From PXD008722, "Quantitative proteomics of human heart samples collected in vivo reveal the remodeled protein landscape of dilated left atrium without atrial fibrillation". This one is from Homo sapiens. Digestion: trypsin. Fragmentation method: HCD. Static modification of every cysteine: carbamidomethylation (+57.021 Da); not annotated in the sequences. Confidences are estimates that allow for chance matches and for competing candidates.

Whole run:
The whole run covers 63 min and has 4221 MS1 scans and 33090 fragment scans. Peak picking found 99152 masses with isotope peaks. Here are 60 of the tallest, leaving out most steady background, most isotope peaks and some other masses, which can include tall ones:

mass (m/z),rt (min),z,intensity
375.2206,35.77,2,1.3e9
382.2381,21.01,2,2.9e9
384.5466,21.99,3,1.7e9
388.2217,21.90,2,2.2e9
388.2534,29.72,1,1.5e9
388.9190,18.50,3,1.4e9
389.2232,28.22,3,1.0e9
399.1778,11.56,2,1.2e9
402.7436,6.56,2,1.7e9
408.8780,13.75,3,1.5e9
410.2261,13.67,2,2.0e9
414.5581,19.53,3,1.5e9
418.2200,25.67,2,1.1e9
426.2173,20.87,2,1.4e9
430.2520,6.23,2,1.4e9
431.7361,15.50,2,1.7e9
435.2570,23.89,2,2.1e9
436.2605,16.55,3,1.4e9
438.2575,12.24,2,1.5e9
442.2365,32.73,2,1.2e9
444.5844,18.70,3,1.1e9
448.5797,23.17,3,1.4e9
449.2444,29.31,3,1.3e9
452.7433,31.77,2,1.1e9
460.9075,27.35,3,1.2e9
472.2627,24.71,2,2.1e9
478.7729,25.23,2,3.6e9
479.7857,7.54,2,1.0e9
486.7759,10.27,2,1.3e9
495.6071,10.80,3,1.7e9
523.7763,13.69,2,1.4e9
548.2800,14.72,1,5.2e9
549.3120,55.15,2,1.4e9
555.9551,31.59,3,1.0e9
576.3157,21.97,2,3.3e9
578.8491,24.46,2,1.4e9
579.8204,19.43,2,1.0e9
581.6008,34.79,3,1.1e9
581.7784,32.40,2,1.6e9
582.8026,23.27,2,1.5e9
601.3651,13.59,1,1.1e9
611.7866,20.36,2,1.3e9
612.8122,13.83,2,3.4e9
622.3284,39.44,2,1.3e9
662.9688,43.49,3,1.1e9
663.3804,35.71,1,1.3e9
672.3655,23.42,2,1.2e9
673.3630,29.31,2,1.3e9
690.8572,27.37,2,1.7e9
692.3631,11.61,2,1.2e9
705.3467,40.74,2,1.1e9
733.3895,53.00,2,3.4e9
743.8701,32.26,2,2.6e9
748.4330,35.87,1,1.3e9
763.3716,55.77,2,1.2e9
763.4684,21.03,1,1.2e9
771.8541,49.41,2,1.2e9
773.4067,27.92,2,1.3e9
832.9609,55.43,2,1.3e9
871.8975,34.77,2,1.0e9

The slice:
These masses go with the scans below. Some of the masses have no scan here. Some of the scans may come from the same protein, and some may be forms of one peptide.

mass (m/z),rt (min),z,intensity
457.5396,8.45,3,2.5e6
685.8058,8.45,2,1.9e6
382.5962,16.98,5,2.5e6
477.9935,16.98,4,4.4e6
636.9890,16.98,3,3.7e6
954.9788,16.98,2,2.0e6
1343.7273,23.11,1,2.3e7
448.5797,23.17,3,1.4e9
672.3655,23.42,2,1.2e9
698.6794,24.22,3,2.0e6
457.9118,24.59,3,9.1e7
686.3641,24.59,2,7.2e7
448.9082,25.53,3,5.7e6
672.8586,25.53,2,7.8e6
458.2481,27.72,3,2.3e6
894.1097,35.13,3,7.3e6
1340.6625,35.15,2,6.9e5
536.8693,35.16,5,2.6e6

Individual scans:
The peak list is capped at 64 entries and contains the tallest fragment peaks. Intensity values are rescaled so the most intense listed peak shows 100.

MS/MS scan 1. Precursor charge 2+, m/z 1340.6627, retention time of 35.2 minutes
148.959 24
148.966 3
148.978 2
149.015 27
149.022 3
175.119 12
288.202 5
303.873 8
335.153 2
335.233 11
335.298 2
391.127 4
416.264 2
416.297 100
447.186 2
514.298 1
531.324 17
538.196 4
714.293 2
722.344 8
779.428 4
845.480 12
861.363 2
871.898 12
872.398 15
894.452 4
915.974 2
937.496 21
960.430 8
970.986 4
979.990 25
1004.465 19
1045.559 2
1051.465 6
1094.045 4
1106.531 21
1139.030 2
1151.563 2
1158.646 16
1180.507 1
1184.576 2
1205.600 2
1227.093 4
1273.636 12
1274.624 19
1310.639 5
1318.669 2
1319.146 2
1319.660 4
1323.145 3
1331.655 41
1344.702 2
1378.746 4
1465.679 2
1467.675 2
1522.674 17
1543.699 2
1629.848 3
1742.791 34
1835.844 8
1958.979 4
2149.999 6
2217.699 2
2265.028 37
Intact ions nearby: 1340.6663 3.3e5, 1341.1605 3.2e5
Assignment: VQHELDEAEERADIAESQVN(deam)KLR (prob. 0.99)
From: Myosin-6 (MYH6, P13533) (or a close relative)
Peak identities:
mz,ion
175.119,y1
288.202,y2
416.297,y3
531.324,y4
845.480,y7
1045.559,y9
1158.646,y10
1344.702,y12
1629.848,y14
1958.979,y17
979.990,y17^2
1094.045,y19^2
1227.093,y21^2
722.344,b6
1051.465,b9
1180.507,b10
1522.674,b13
1835.844,b16
2149.999,b19
2265.028,b20
514.298,y4-17
970.986,y17-18^2
1331.655,prec-18^2

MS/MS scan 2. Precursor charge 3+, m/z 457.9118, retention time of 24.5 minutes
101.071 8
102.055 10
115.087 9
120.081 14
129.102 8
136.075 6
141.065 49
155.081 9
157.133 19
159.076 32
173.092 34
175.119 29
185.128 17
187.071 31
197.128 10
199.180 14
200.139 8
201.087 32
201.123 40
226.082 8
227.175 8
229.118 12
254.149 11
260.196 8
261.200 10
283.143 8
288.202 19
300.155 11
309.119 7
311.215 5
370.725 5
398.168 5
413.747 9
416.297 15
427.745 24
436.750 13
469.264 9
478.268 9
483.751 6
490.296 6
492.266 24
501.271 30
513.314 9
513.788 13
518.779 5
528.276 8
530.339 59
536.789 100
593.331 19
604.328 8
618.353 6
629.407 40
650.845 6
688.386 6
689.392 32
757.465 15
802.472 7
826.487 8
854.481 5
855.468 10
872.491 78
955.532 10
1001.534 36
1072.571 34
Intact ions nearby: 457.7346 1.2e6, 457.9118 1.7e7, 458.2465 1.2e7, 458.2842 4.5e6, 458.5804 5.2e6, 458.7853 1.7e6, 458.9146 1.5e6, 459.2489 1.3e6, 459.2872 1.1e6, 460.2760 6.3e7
Relative to scan 1, this peptide measures about 1308.60 Da lighter. The peaks in common include that scan's y1, y2 and y3.
Assignment: ADIAES(fo)QVNKLR (prob. 0.90)
From: Myosin-6 (MYH6, P13533) (or a close relative)
Peak identities:
mz,ion
175.119,y1
288.202,y2
416.297,y3
530.339,y4
629.407,y5
757.465,y6
872.491,y7
436.750,y7^2
1001.534,y8
501.271,y8^2
1072.571,y9
536.789,y9^2
593.331,y10^2
650.845,y11^2
187.071,b2
300.155,b3
200.139,y3-17^2
513.314,y4-17
370.725,y6-17^2
854.481,y7-18
855.468,y7-17
427.745,y7-18^2
492.266,y8-18^2
528.276,y9-17^2
159.076,a2
157.133,int IA-28
173.092,int AE-28
185.128,int IA
201.087,int AE
201.123,int DI-28
229.118,int DI
101.071,imm Q
102.055,imm E

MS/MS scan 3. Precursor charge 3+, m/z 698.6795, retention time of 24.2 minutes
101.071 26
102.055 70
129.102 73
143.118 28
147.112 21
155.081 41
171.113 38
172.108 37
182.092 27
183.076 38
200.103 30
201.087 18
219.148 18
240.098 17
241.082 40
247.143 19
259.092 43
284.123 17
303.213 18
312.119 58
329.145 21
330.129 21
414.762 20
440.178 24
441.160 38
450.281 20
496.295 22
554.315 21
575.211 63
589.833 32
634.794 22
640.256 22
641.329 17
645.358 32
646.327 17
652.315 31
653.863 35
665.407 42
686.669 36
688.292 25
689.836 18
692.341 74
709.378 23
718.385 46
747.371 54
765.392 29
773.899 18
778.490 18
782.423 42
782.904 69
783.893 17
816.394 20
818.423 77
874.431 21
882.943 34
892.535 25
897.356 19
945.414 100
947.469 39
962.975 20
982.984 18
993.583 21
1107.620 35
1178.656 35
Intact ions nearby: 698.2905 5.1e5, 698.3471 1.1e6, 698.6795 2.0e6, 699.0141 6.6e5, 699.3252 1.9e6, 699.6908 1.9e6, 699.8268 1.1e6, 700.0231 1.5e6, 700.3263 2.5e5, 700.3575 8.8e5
Assignment: QAEEAEEQANTNLSKFRK selected as M+1 (prob. 0.99)
From: Myosin-6 (MYH6, P13533) (or a close relative)
Peak identities:
mz,ion
147.112,y1
303.213,y2
450.281,y3
665.407,y5
778.490,y6
892.535,y7
993.583,y8
1107.620,y9
554.315,y9^2
1178.656,y10
589.833,y10^2
653.863,y11^2
718.385,y12^2
782.904,y13^2
818.423,y14^2
882.943,y15^2
947.469,y16^2
982.984,y17^2
200.103,b2
329.145,b3
129.102,y1-18
709.378,y12-18^2
773.899,y13-18^2
874.431,y15-17^2
182.092,b2-18
183.076,b2-17
312.119,b3-17
440.178,b4-18
441.160,b4-17
640.256,b6-18
897.356,b8-18
101.071,a1
172.108,a2
692.341,prec-18^3
201.087,int AE
241.082,int EE-18
259.092,int EE
330.129,int AEE
102.055,imm E

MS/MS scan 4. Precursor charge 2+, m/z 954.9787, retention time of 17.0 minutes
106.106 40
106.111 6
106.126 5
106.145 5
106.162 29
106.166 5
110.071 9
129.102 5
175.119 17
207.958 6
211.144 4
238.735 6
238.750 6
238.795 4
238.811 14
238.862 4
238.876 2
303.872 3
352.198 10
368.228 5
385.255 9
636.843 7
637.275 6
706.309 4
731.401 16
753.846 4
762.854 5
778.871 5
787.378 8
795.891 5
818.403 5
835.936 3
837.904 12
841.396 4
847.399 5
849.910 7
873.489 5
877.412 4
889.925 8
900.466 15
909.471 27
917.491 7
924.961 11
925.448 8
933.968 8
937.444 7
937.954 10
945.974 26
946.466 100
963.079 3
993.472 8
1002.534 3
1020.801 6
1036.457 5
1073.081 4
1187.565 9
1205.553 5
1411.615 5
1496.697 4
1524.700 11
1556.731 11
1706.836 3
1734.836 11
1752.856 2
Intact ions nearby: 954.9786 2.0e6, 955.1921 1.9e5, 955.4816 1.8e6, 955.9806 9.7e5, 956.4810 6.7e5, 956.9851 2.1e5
Assignment: LPCHENRECSKLPLR (prob. 0.99)
From: Isoform C of Fibulin-1 (FBLN1, P23142-4)
Peak identities:
mz,ion
175.119,y1
385.255,y3
873.489,y7
1002.534,y8
636.843,y10^2
849.910,y13^2
211.144,b2
637.275,b5
1036.457,b8
1411.615,b11
706.309,b11^2
1524.700,b12
762.854,b12^2
1734.836,b14
368.228,y3-17
841.396,y13-17^2
889.925,y14-17^2
753.846,b12-18^2
1496.697,a12
1706.836,a14
945.974,prec-18^2
946.466,prec-17^2
110.071,imm H

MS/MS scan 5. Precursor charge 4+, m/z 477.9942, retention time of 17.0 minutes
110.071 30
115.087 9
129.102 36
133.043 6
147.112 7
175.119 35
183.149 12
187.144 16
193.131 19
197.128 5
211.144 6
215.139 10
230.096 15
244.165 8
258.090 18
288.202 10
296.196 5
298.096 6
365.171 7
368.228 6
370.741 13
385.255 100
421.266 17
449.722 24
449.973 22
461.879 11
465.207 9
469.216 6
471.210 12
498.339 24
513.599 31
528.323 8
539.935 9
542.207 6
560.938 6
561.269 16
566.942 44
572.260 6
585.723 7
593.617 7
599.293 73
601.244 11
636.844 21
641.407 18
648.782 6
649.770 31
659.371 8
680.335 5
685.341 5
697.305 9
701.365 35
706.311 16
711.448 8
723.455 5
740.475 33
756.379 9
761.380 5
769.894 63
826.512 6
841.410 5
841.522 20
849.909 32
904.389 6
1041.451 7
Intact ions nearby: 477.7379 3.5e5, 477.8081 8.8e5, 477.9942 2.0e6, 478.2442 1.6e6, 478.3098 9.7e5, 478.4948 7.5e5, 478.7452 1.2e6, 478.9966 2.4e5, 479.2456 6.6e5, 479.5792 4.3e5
The same neutral mass as scan 4, in a different charge state and at about the same time. Shared peaks include scan 4's b2, b11^2, y1, y3, y10^2 and y13^2.
Assignment: LPCHENRECSKLPLR (prob. 0.99)
From: Isoform C of Fibulin-1 (FBLN1, P23142-4)
Peak identities:
mz,ion
175.119,y1
288.202,y2
385.255,y3
193.131,y3^2
498.339,y4
636.844,y10^2
701.365,y11^2
769.894,y12^2
513.599,y12^3
849.909,y13^2
566.942,y13^3
599.293,y14^3
449.722,y14^4
211.144,b2
706.311,b11^2
471.210,b11^3
368.228,y3-17
761.380,y12-17^2
697.305,b11-18^2
183.149,a2
230.096,int PC-28
258.090,int PC
298.096,int CH
110.071,imm H
133.043,imm C(cam)
449.973,y14^4 iso1

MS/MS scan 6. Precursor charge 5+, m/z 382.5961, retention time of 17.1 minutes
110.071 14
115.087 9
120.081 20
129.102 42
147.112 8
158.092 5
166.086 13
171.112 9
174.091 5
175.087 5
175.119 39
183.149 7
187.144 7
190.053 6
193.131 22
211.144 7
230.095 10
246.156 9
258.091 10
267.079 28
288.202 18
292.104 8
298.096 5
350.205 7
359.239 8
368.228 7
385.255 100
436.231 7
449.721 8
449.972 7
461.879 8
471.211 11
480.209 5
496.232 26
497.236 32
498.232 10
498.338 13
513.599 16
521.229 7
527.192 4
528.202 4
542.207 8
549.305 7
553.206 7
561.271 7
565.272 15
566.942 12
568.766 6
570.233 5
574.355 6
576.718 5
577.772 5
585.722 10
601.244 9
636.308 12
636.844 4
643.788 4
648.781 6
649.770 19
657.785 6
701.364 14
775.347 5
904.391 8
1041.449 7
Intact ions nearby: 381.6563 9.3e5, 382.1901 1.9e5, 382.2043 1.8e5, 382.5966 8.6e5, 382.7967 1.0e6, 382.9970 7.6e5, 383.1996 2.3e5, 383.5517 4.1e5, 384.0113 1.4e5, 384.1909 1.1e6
Same neutral mass as scan 4, at another charge and at about the same time. Shared peaks include scan 4's b2, y1, y3 and y10^2.
Assignment: LPCHENRECSKLPLR (prob. 0.99)
From: Isoform C of Fibulin-1 (FBLN1, P23142-4)
Peak identities:
mz,ion
175.119,y1
288.202,y2
385.255,y3
193.131,y3^2
498.338,y4
636.844,y10^2
701.364,y11^2
513.599,y12^3
566.942,y13^3
211.144,b2
471.211,b11^3
158.092,y1-17
368.228,y3-17
183.149,a2
110.071,imm H

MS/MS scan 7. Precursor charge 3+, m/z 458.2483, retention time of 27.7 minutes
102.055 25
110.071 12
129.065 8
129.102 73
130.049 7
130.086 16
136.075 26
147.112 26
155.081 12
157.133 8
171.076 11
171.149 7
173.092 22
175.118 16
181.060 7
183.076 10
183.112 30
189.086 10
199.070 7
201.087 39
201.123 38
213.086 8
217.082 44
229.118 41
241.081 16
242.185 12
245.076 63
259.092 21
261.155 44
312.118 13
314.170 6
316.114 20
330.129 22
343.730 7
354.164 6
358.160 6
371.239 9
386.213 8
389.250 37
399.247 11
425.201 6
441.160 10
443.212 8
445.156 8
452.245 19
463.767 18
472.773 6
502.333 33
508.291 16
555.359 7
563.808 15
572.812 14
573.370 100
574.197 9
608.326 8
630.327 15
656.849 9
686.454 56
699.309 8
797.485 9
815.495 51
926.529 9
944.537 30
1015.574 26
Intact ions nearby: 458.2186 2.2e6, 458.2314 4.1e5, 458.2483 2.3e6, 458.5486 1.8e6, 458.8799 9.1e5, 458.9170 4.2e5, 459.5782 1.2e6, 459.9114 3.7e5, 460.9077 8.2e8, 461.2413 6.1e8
Assignment: LDEAEQ(deam)LALKGGK (prob. 0.50); alternatively LDEAEQ(deam)IALKGGK (prob. 0.50)
From: Myosin-6 (MYH6, P13533) (or a close relative)
Peak identities (best match):
mz,ion
147.112,y1
261.155,y3
389.250,y4
502.333,y5
573.370,y6
686.454,y7
343.730,y7^2
815.495,y8
944.537,y9
472.773,y9^2
1015.574,y10
508.291,y10^2
572.812,y11^2
630.327,y12^2
229.118,b2
358.160,b3
129.102,y1-18
130.086,y1-17
371.239,y4-18
926.529,y9-18
463.767,y9-18^2
563.808,y11-18^2
201.123,a2
452.245,prec-18^3
173.092,int EA-28
183.076,int EA-18
201.087,int EA
217.082,int DE-28
241.081,int EQ(deam)-18
242.185,int LK
245.076,int DE
259.092,int EQ(deam)
312.118,int EAE-18
314.170,int Q(deam)LA
316.114,int DEA
330.129,int EAE
443.212,int AEQ(deam)L
445.156,int DEAE
102.055,imm E

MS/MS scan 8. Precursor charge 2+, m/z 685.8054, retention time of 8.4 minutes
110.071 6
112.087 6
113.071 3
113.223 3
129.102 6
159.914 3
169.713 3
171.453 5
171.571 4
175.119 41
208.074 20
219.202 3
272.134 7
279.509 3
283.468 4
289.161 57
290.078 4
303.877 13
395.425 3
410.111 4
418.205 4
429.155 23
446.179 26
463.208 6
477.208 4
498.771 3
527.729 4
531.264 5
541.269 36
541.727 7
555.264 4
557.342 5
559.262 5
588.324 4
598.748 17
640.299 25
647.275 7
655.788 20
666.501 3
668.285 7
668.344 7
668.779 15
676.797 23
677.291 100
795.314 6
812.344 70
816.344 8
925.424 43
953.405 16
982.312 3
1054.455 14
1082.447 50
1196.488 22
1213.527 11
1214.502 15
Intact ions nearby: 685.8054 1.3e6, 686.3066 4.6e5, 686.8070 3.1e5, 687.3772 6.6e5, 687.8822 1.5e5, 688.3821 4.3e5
Assignment: CERLPCHENR (prob. 0.99)
From: Isoform C of Fibulin-1 (FBLN1, P23142-4)
Peak identities:
mz,ion
175.119,y1
289.161,y2
418.205,y3
555.264,y4
812.344,y6
925.424,y7
541.269,y8^2
290.078,b2
446.179,b3
559.262,b4
816.344,b6
953.405,b7
477.208,b7^2
1082.447,b8
541.727,b8^2
1196.488,b9
598.748,b9^2
272.134,y2-17
795.314,y6-17
429.155,b3-17
1054.455,a8
676.797,prec-18^2
677.291,prec-17^2
110.071,imm H
112.087,imm R-17

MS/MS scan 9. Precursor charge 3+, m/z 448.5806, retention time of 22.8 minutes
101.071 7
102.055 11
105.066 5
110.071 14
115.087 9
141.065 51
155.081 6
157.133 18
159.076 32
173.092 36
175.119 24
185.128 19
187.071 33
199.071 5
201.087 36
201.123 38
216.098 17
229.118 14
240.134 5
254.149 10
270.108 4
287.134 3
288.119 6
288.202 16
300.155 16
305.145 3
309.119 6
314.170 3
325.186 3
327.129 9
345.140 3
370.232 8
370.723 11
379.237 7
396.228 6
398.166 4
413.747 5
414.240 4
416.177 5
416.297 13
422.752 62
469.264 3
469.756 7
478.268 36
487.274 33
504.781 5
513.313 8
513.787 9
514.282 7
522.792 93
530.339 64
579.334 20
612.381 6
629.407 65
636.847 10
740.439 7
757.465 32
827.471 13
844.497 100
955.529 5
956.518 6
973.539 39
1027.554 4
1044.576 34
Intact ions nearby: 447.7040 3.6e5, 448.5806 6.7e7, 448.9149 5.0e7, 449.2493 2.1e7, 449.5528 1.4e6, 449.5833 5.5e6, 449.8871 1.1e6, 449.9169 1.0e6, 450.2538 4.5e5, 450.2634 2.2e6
Relative to scan 2, the neutral mass is about 27.99 Da lighter. The peaks in common include that scan's b2, b3, y1, y2, y3, y4, y5 and y6. Shifted by that mass, divided by the ion's charge: that scan's y7 to 844.497, y7^2 to 422.752, y8 to 973.539, y8^2 to 487.274, y9 to 1044.576.
Assignment: ADIAESQVNKLR (prob. 0.99)
From: Myosin-6 (MYH6, P13533) (or a close relative)
Peak identities:
mz,ion
175.119,y1
288.202,y2
416.297,y3
530.339,y4
629.407,y5
757.465,y6
379.237,y6^2
844.497,y7
422.752,y7^2
973.539,y8
487.274,y8^2
1044.576,y9
522.792,y9^2
579.334,y10^2
636.847,y11^2
187.071,b2
300.155,b3
513.313,y4-17
612.381,y5-17
740.439,y6-17
370.723,y6-17^2
827.471,y7-17
413.747,y7-18^2
414.240,y7-17^2
955.529,y8-18
956.518,y8-17
478.268,y8-18^2
1027.554,y9-17
513.787,y9-18^2
514.282,y9-17^2
159.076,a2
157.133,int IA-28
173.092,int AE-28
185.128,int IA
201.087,int AE
201.123,int DI-28
216.098,int SQ
229.118,int DI
270.108,int AES-18
288.119,int AES
314.170,int IAE
327.129,int ESQ-18
345.140,int ESQ
416.177,int AESQ
101.071,imm Q
102.055,imm E

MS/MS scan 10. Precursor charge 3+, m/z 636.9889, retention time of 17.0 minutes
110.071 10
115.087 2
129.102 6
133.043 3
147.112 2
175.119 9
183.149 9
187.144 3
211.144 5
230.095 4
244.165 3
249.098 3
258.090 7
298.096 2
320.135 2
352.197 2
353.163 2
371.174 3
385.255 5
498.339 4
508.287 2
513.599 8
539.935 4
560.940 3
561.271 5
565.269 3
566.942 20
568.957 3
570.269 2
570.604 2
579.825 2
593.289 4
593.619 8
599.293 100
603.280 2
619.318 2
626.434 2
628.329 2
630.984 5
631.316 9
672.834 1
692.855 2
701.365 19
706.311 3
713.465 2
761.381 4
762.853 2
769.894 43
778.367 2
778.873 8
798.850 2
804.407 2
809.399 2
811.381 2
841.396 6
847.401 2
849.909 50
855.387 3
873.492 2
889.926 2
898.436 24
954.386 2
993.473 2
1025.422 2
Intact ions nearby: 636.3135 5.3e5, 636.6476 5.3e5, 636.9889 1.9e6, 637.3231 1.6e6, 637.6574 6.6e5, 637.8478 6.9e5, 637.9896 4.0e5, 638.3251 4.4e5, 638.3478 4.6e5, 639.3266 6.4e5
Same neutral mass as scan 6, in a different charge state and at about the same time. Shared peaks include scan 6's b2, y1, y3, y4, y11^2, y12^3 and y13^3.
Assignment: LPCHENRECSKLPLR (prob. 0.99)
From: Isoform C of Fibulin-1 (FBLN1, P23142-4)
Peak identities:
mz,ion
175.119,y1
385.255,y3
498.339,y4
626.434,y5
713.465,y6
873.492,y7
579.825,y9^2
701.365,y11^2
769.894,y12^2
513.599,y12^3
849.909,y13^2
566.942,y13^3
898.436,y14^2
599.293,y14^3
211.144,b2
371.174,b3
706.311,b11^2
762.853,b12^2
811.381,b13^2
628.329,y10-17^2
692.855,y11-17^2
761.381,y12-17^2
841.396,y13-17^2
889.926,y14-17^2
353.163,b3-18
183.149,a2
630.984,prec-18^3
631.316,prec-17^3
230.095,int PC-28
258.090,int PC
298.096,int CH
110.071,imm H
133.043,imm C(cam)

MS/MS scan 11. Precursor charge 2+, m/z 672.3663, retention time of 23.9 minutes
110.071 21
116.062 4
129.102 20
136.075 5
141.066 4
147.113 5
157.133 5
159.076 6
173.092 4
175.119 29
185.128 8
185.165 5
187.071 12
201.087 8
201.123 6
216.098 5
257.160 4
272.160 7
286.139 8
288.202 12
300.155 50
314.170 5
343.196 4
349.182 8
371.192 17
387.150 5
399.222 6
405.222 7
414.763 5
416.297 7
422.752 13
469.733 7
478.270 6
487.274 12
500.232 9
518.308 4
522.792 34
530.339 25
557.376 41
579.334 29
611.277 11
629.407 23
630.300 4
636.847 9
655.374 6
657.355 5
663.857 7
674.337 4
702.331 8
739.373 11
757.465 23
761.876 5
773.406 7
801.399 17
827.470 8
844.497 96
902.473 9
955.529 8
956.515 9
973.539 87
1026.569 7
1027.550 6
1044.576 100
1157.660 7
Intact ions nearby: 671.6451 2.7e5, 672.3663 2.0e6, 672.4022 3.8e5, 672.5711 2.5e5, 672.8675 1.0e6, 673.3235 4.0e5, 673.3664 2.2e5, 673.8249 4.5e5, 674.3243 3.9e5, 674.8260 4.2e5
The same neutral mass as scan 9, in a different charge state. Recurring here: that scan's y7, y7^2, y8, y8^2, y9, y9^2, y10^2 and y11^2.
Assignment: ADIAESQVNKLR (prob. 0.99)
From: Myosin-6 (MYH6, P13533) (or a close relative)
Peak identities:
mz,ion
175.119,y1
288.202,y2
416.297,y3
530.339,y4
629.407,y5
757.465,y6
844.497,y7
422.752,y7^2
973.539,y8
487.274,y8^2
1044.576,y9
522.792,y9^2
1157.660,y10
579.334,y10^2
636.847,y11^2
187.071,b2
300.155,b3
371.192,b4
500.232,b5
827.470,y7-17
955.529,y8-18
956.515,y8-17
478.270,y8-18^2
1026.569,y9-18
1027.550,y9-17
159.076,a2
272.160,a3
343.196,a4
663.857,prec-17^2
157.133,int IA-28
173.092,int AE-28
185.128,int IA
201.087,int AE
216.098,int SQ
314.170,int IAE

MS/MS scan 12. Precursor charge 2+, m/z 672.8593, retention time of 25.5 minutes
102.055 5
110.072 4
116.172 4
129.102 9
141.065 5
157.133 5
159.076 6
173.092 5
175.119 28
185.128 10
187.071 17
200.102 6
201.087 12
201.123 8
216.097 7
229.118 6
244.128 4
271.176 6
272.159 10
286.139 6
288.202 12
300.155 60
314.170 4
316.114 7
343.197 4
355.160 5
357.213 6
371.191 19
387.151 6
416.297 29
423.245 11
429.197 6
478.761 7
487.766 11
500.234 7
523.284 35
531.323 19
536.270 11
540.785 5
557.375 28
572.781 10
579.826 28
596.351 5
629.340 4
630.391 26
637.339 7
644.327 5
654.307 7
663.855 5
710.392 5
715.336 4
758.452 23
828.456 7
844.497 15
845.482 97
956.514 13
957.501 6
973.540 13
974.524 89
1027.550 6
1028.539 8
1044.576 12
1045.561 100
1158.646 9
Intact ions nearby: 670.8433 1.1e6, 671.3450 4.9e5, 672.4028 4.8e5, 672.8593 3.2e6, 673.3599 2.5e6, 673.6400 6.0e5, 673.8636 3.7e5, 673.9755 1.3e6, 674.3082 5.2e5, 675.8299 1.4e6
Compared with scan 9, the neutral mass is about 0.98 Da heavier. Shared peaks include scan 9's b2, b3, y1, y2 and y3. Shifted by that mass, divided by the ion's charge: that scan's y4 to 531.323, y5 to 630.391, y6 to 758.452, y7 to 845.482, y7^2 to 423.245.
Assignment: ADIAESQVN(deam)KLR (prob. 0.99)
From: Myosin-6 (MYH6, P13533) (or a close relative)
Peak identities:
mz,ion
175.119,y1
288.202,y2
416.297,y3
531.323,y4
630.391,y5
758.452,y6
845.482,y7
423.245,y7^2
974.524,y8
487.766,y8^2
1045.561,y9
523.284,y9^2
1158.646,y10
579.826,y10^2
637.339,y11^2
187.071,b2
300.155,b3
371.191,b4
500.234,b5
271.176,y2-17
828.456,y7-17
956.514,y8-18
957.501,y8-17
478.761,y8-18^2
1027.550,y9-18
1028.539,y9-17
159.076,a2
272.159,a3
343.197,a4
663.855,prec-18^2
157.133,int IA-28
173.092,int AE-28
185.128,int IA
201.087,int AE
201.123,int DI-28
216.097,int SQ
229.118,int DI
244.128,int N(deam)K
314.170,int IAE
357.213,int N(deam)KL
429.197,int DIAE
102.055,imm E

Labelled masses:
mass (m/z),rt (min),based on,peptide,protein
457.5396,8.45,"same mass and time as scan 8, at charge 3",CERLPCHENR,FBLN1
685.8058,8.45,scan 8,CERLPCHENR,FBLN1
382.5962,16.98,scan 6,LPCHENRECSKLPLR,FBLN1
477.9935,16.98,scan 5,LPCHENRECSKLPLR,FBLN1
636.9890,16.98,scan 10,LPCHENRECSKLPLR,FBLN1
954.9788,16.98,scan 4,LPCHENRECSKLPLR,FBLN1
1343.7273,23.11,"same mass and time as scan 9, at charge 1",ADIAESQVNKLR,MYH6 (or a close relative)
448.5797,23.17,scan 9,ADIAESQVNKLR,MYH6 (or a close relative)
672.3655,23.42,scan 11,ADIAESQVNKLR,MYH6 (or a close relative)
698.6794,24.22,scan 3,QAEEAEEQANTNLSKFRK selected as M+1,MYH6 (or a close relative)
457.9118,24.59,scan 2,ADIAES(fo)QVNKLR,MYH6 (or a close relative)
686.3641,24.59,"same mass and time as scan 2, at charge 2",ADIAES(fo)QVNKLR,MYH6 (or a close relative)
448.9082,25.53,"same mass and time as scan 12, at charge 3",ADIAESQVN(deam)KLR,MYH6 (or a close relative)
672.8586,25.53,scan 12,ADIAESQVN(deam)KLR,MYH6 (or a close relative)
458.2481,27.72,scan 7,LDEAEQ(deam)LALKGGK (I or L uncertain),MYH6 (or a close relative)
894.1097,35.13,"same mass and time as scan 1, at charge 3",VQHELDEAEERADIAESQVN(deam)KLR,MYH6 (or a close relative)
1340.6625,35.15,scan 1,VQHELDEAEERADIAESQVN(deam)KLR,MYH6 (or a close relative)
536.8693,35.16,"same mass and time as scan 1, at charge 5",VQHELDEAEERADIAESQVN(deam)KLR,MYH6 (or a close relative)

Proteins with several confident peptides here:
- Scans 1, 2, 3, 7, 9, 11 and 12: 4 peptides of Myosin-6 (MYH6, P13533). These scans cover residues 1799-1811 and 1883-1923 of its 1939 residues. Each could also come from a close relative.
- Scans 4, 5, 6, 8 and 10: 2 peptides of Isoform C of Fibulin-1 (FBLN1, P23142-4). These scans cover residues 568-585 of its 683 residues.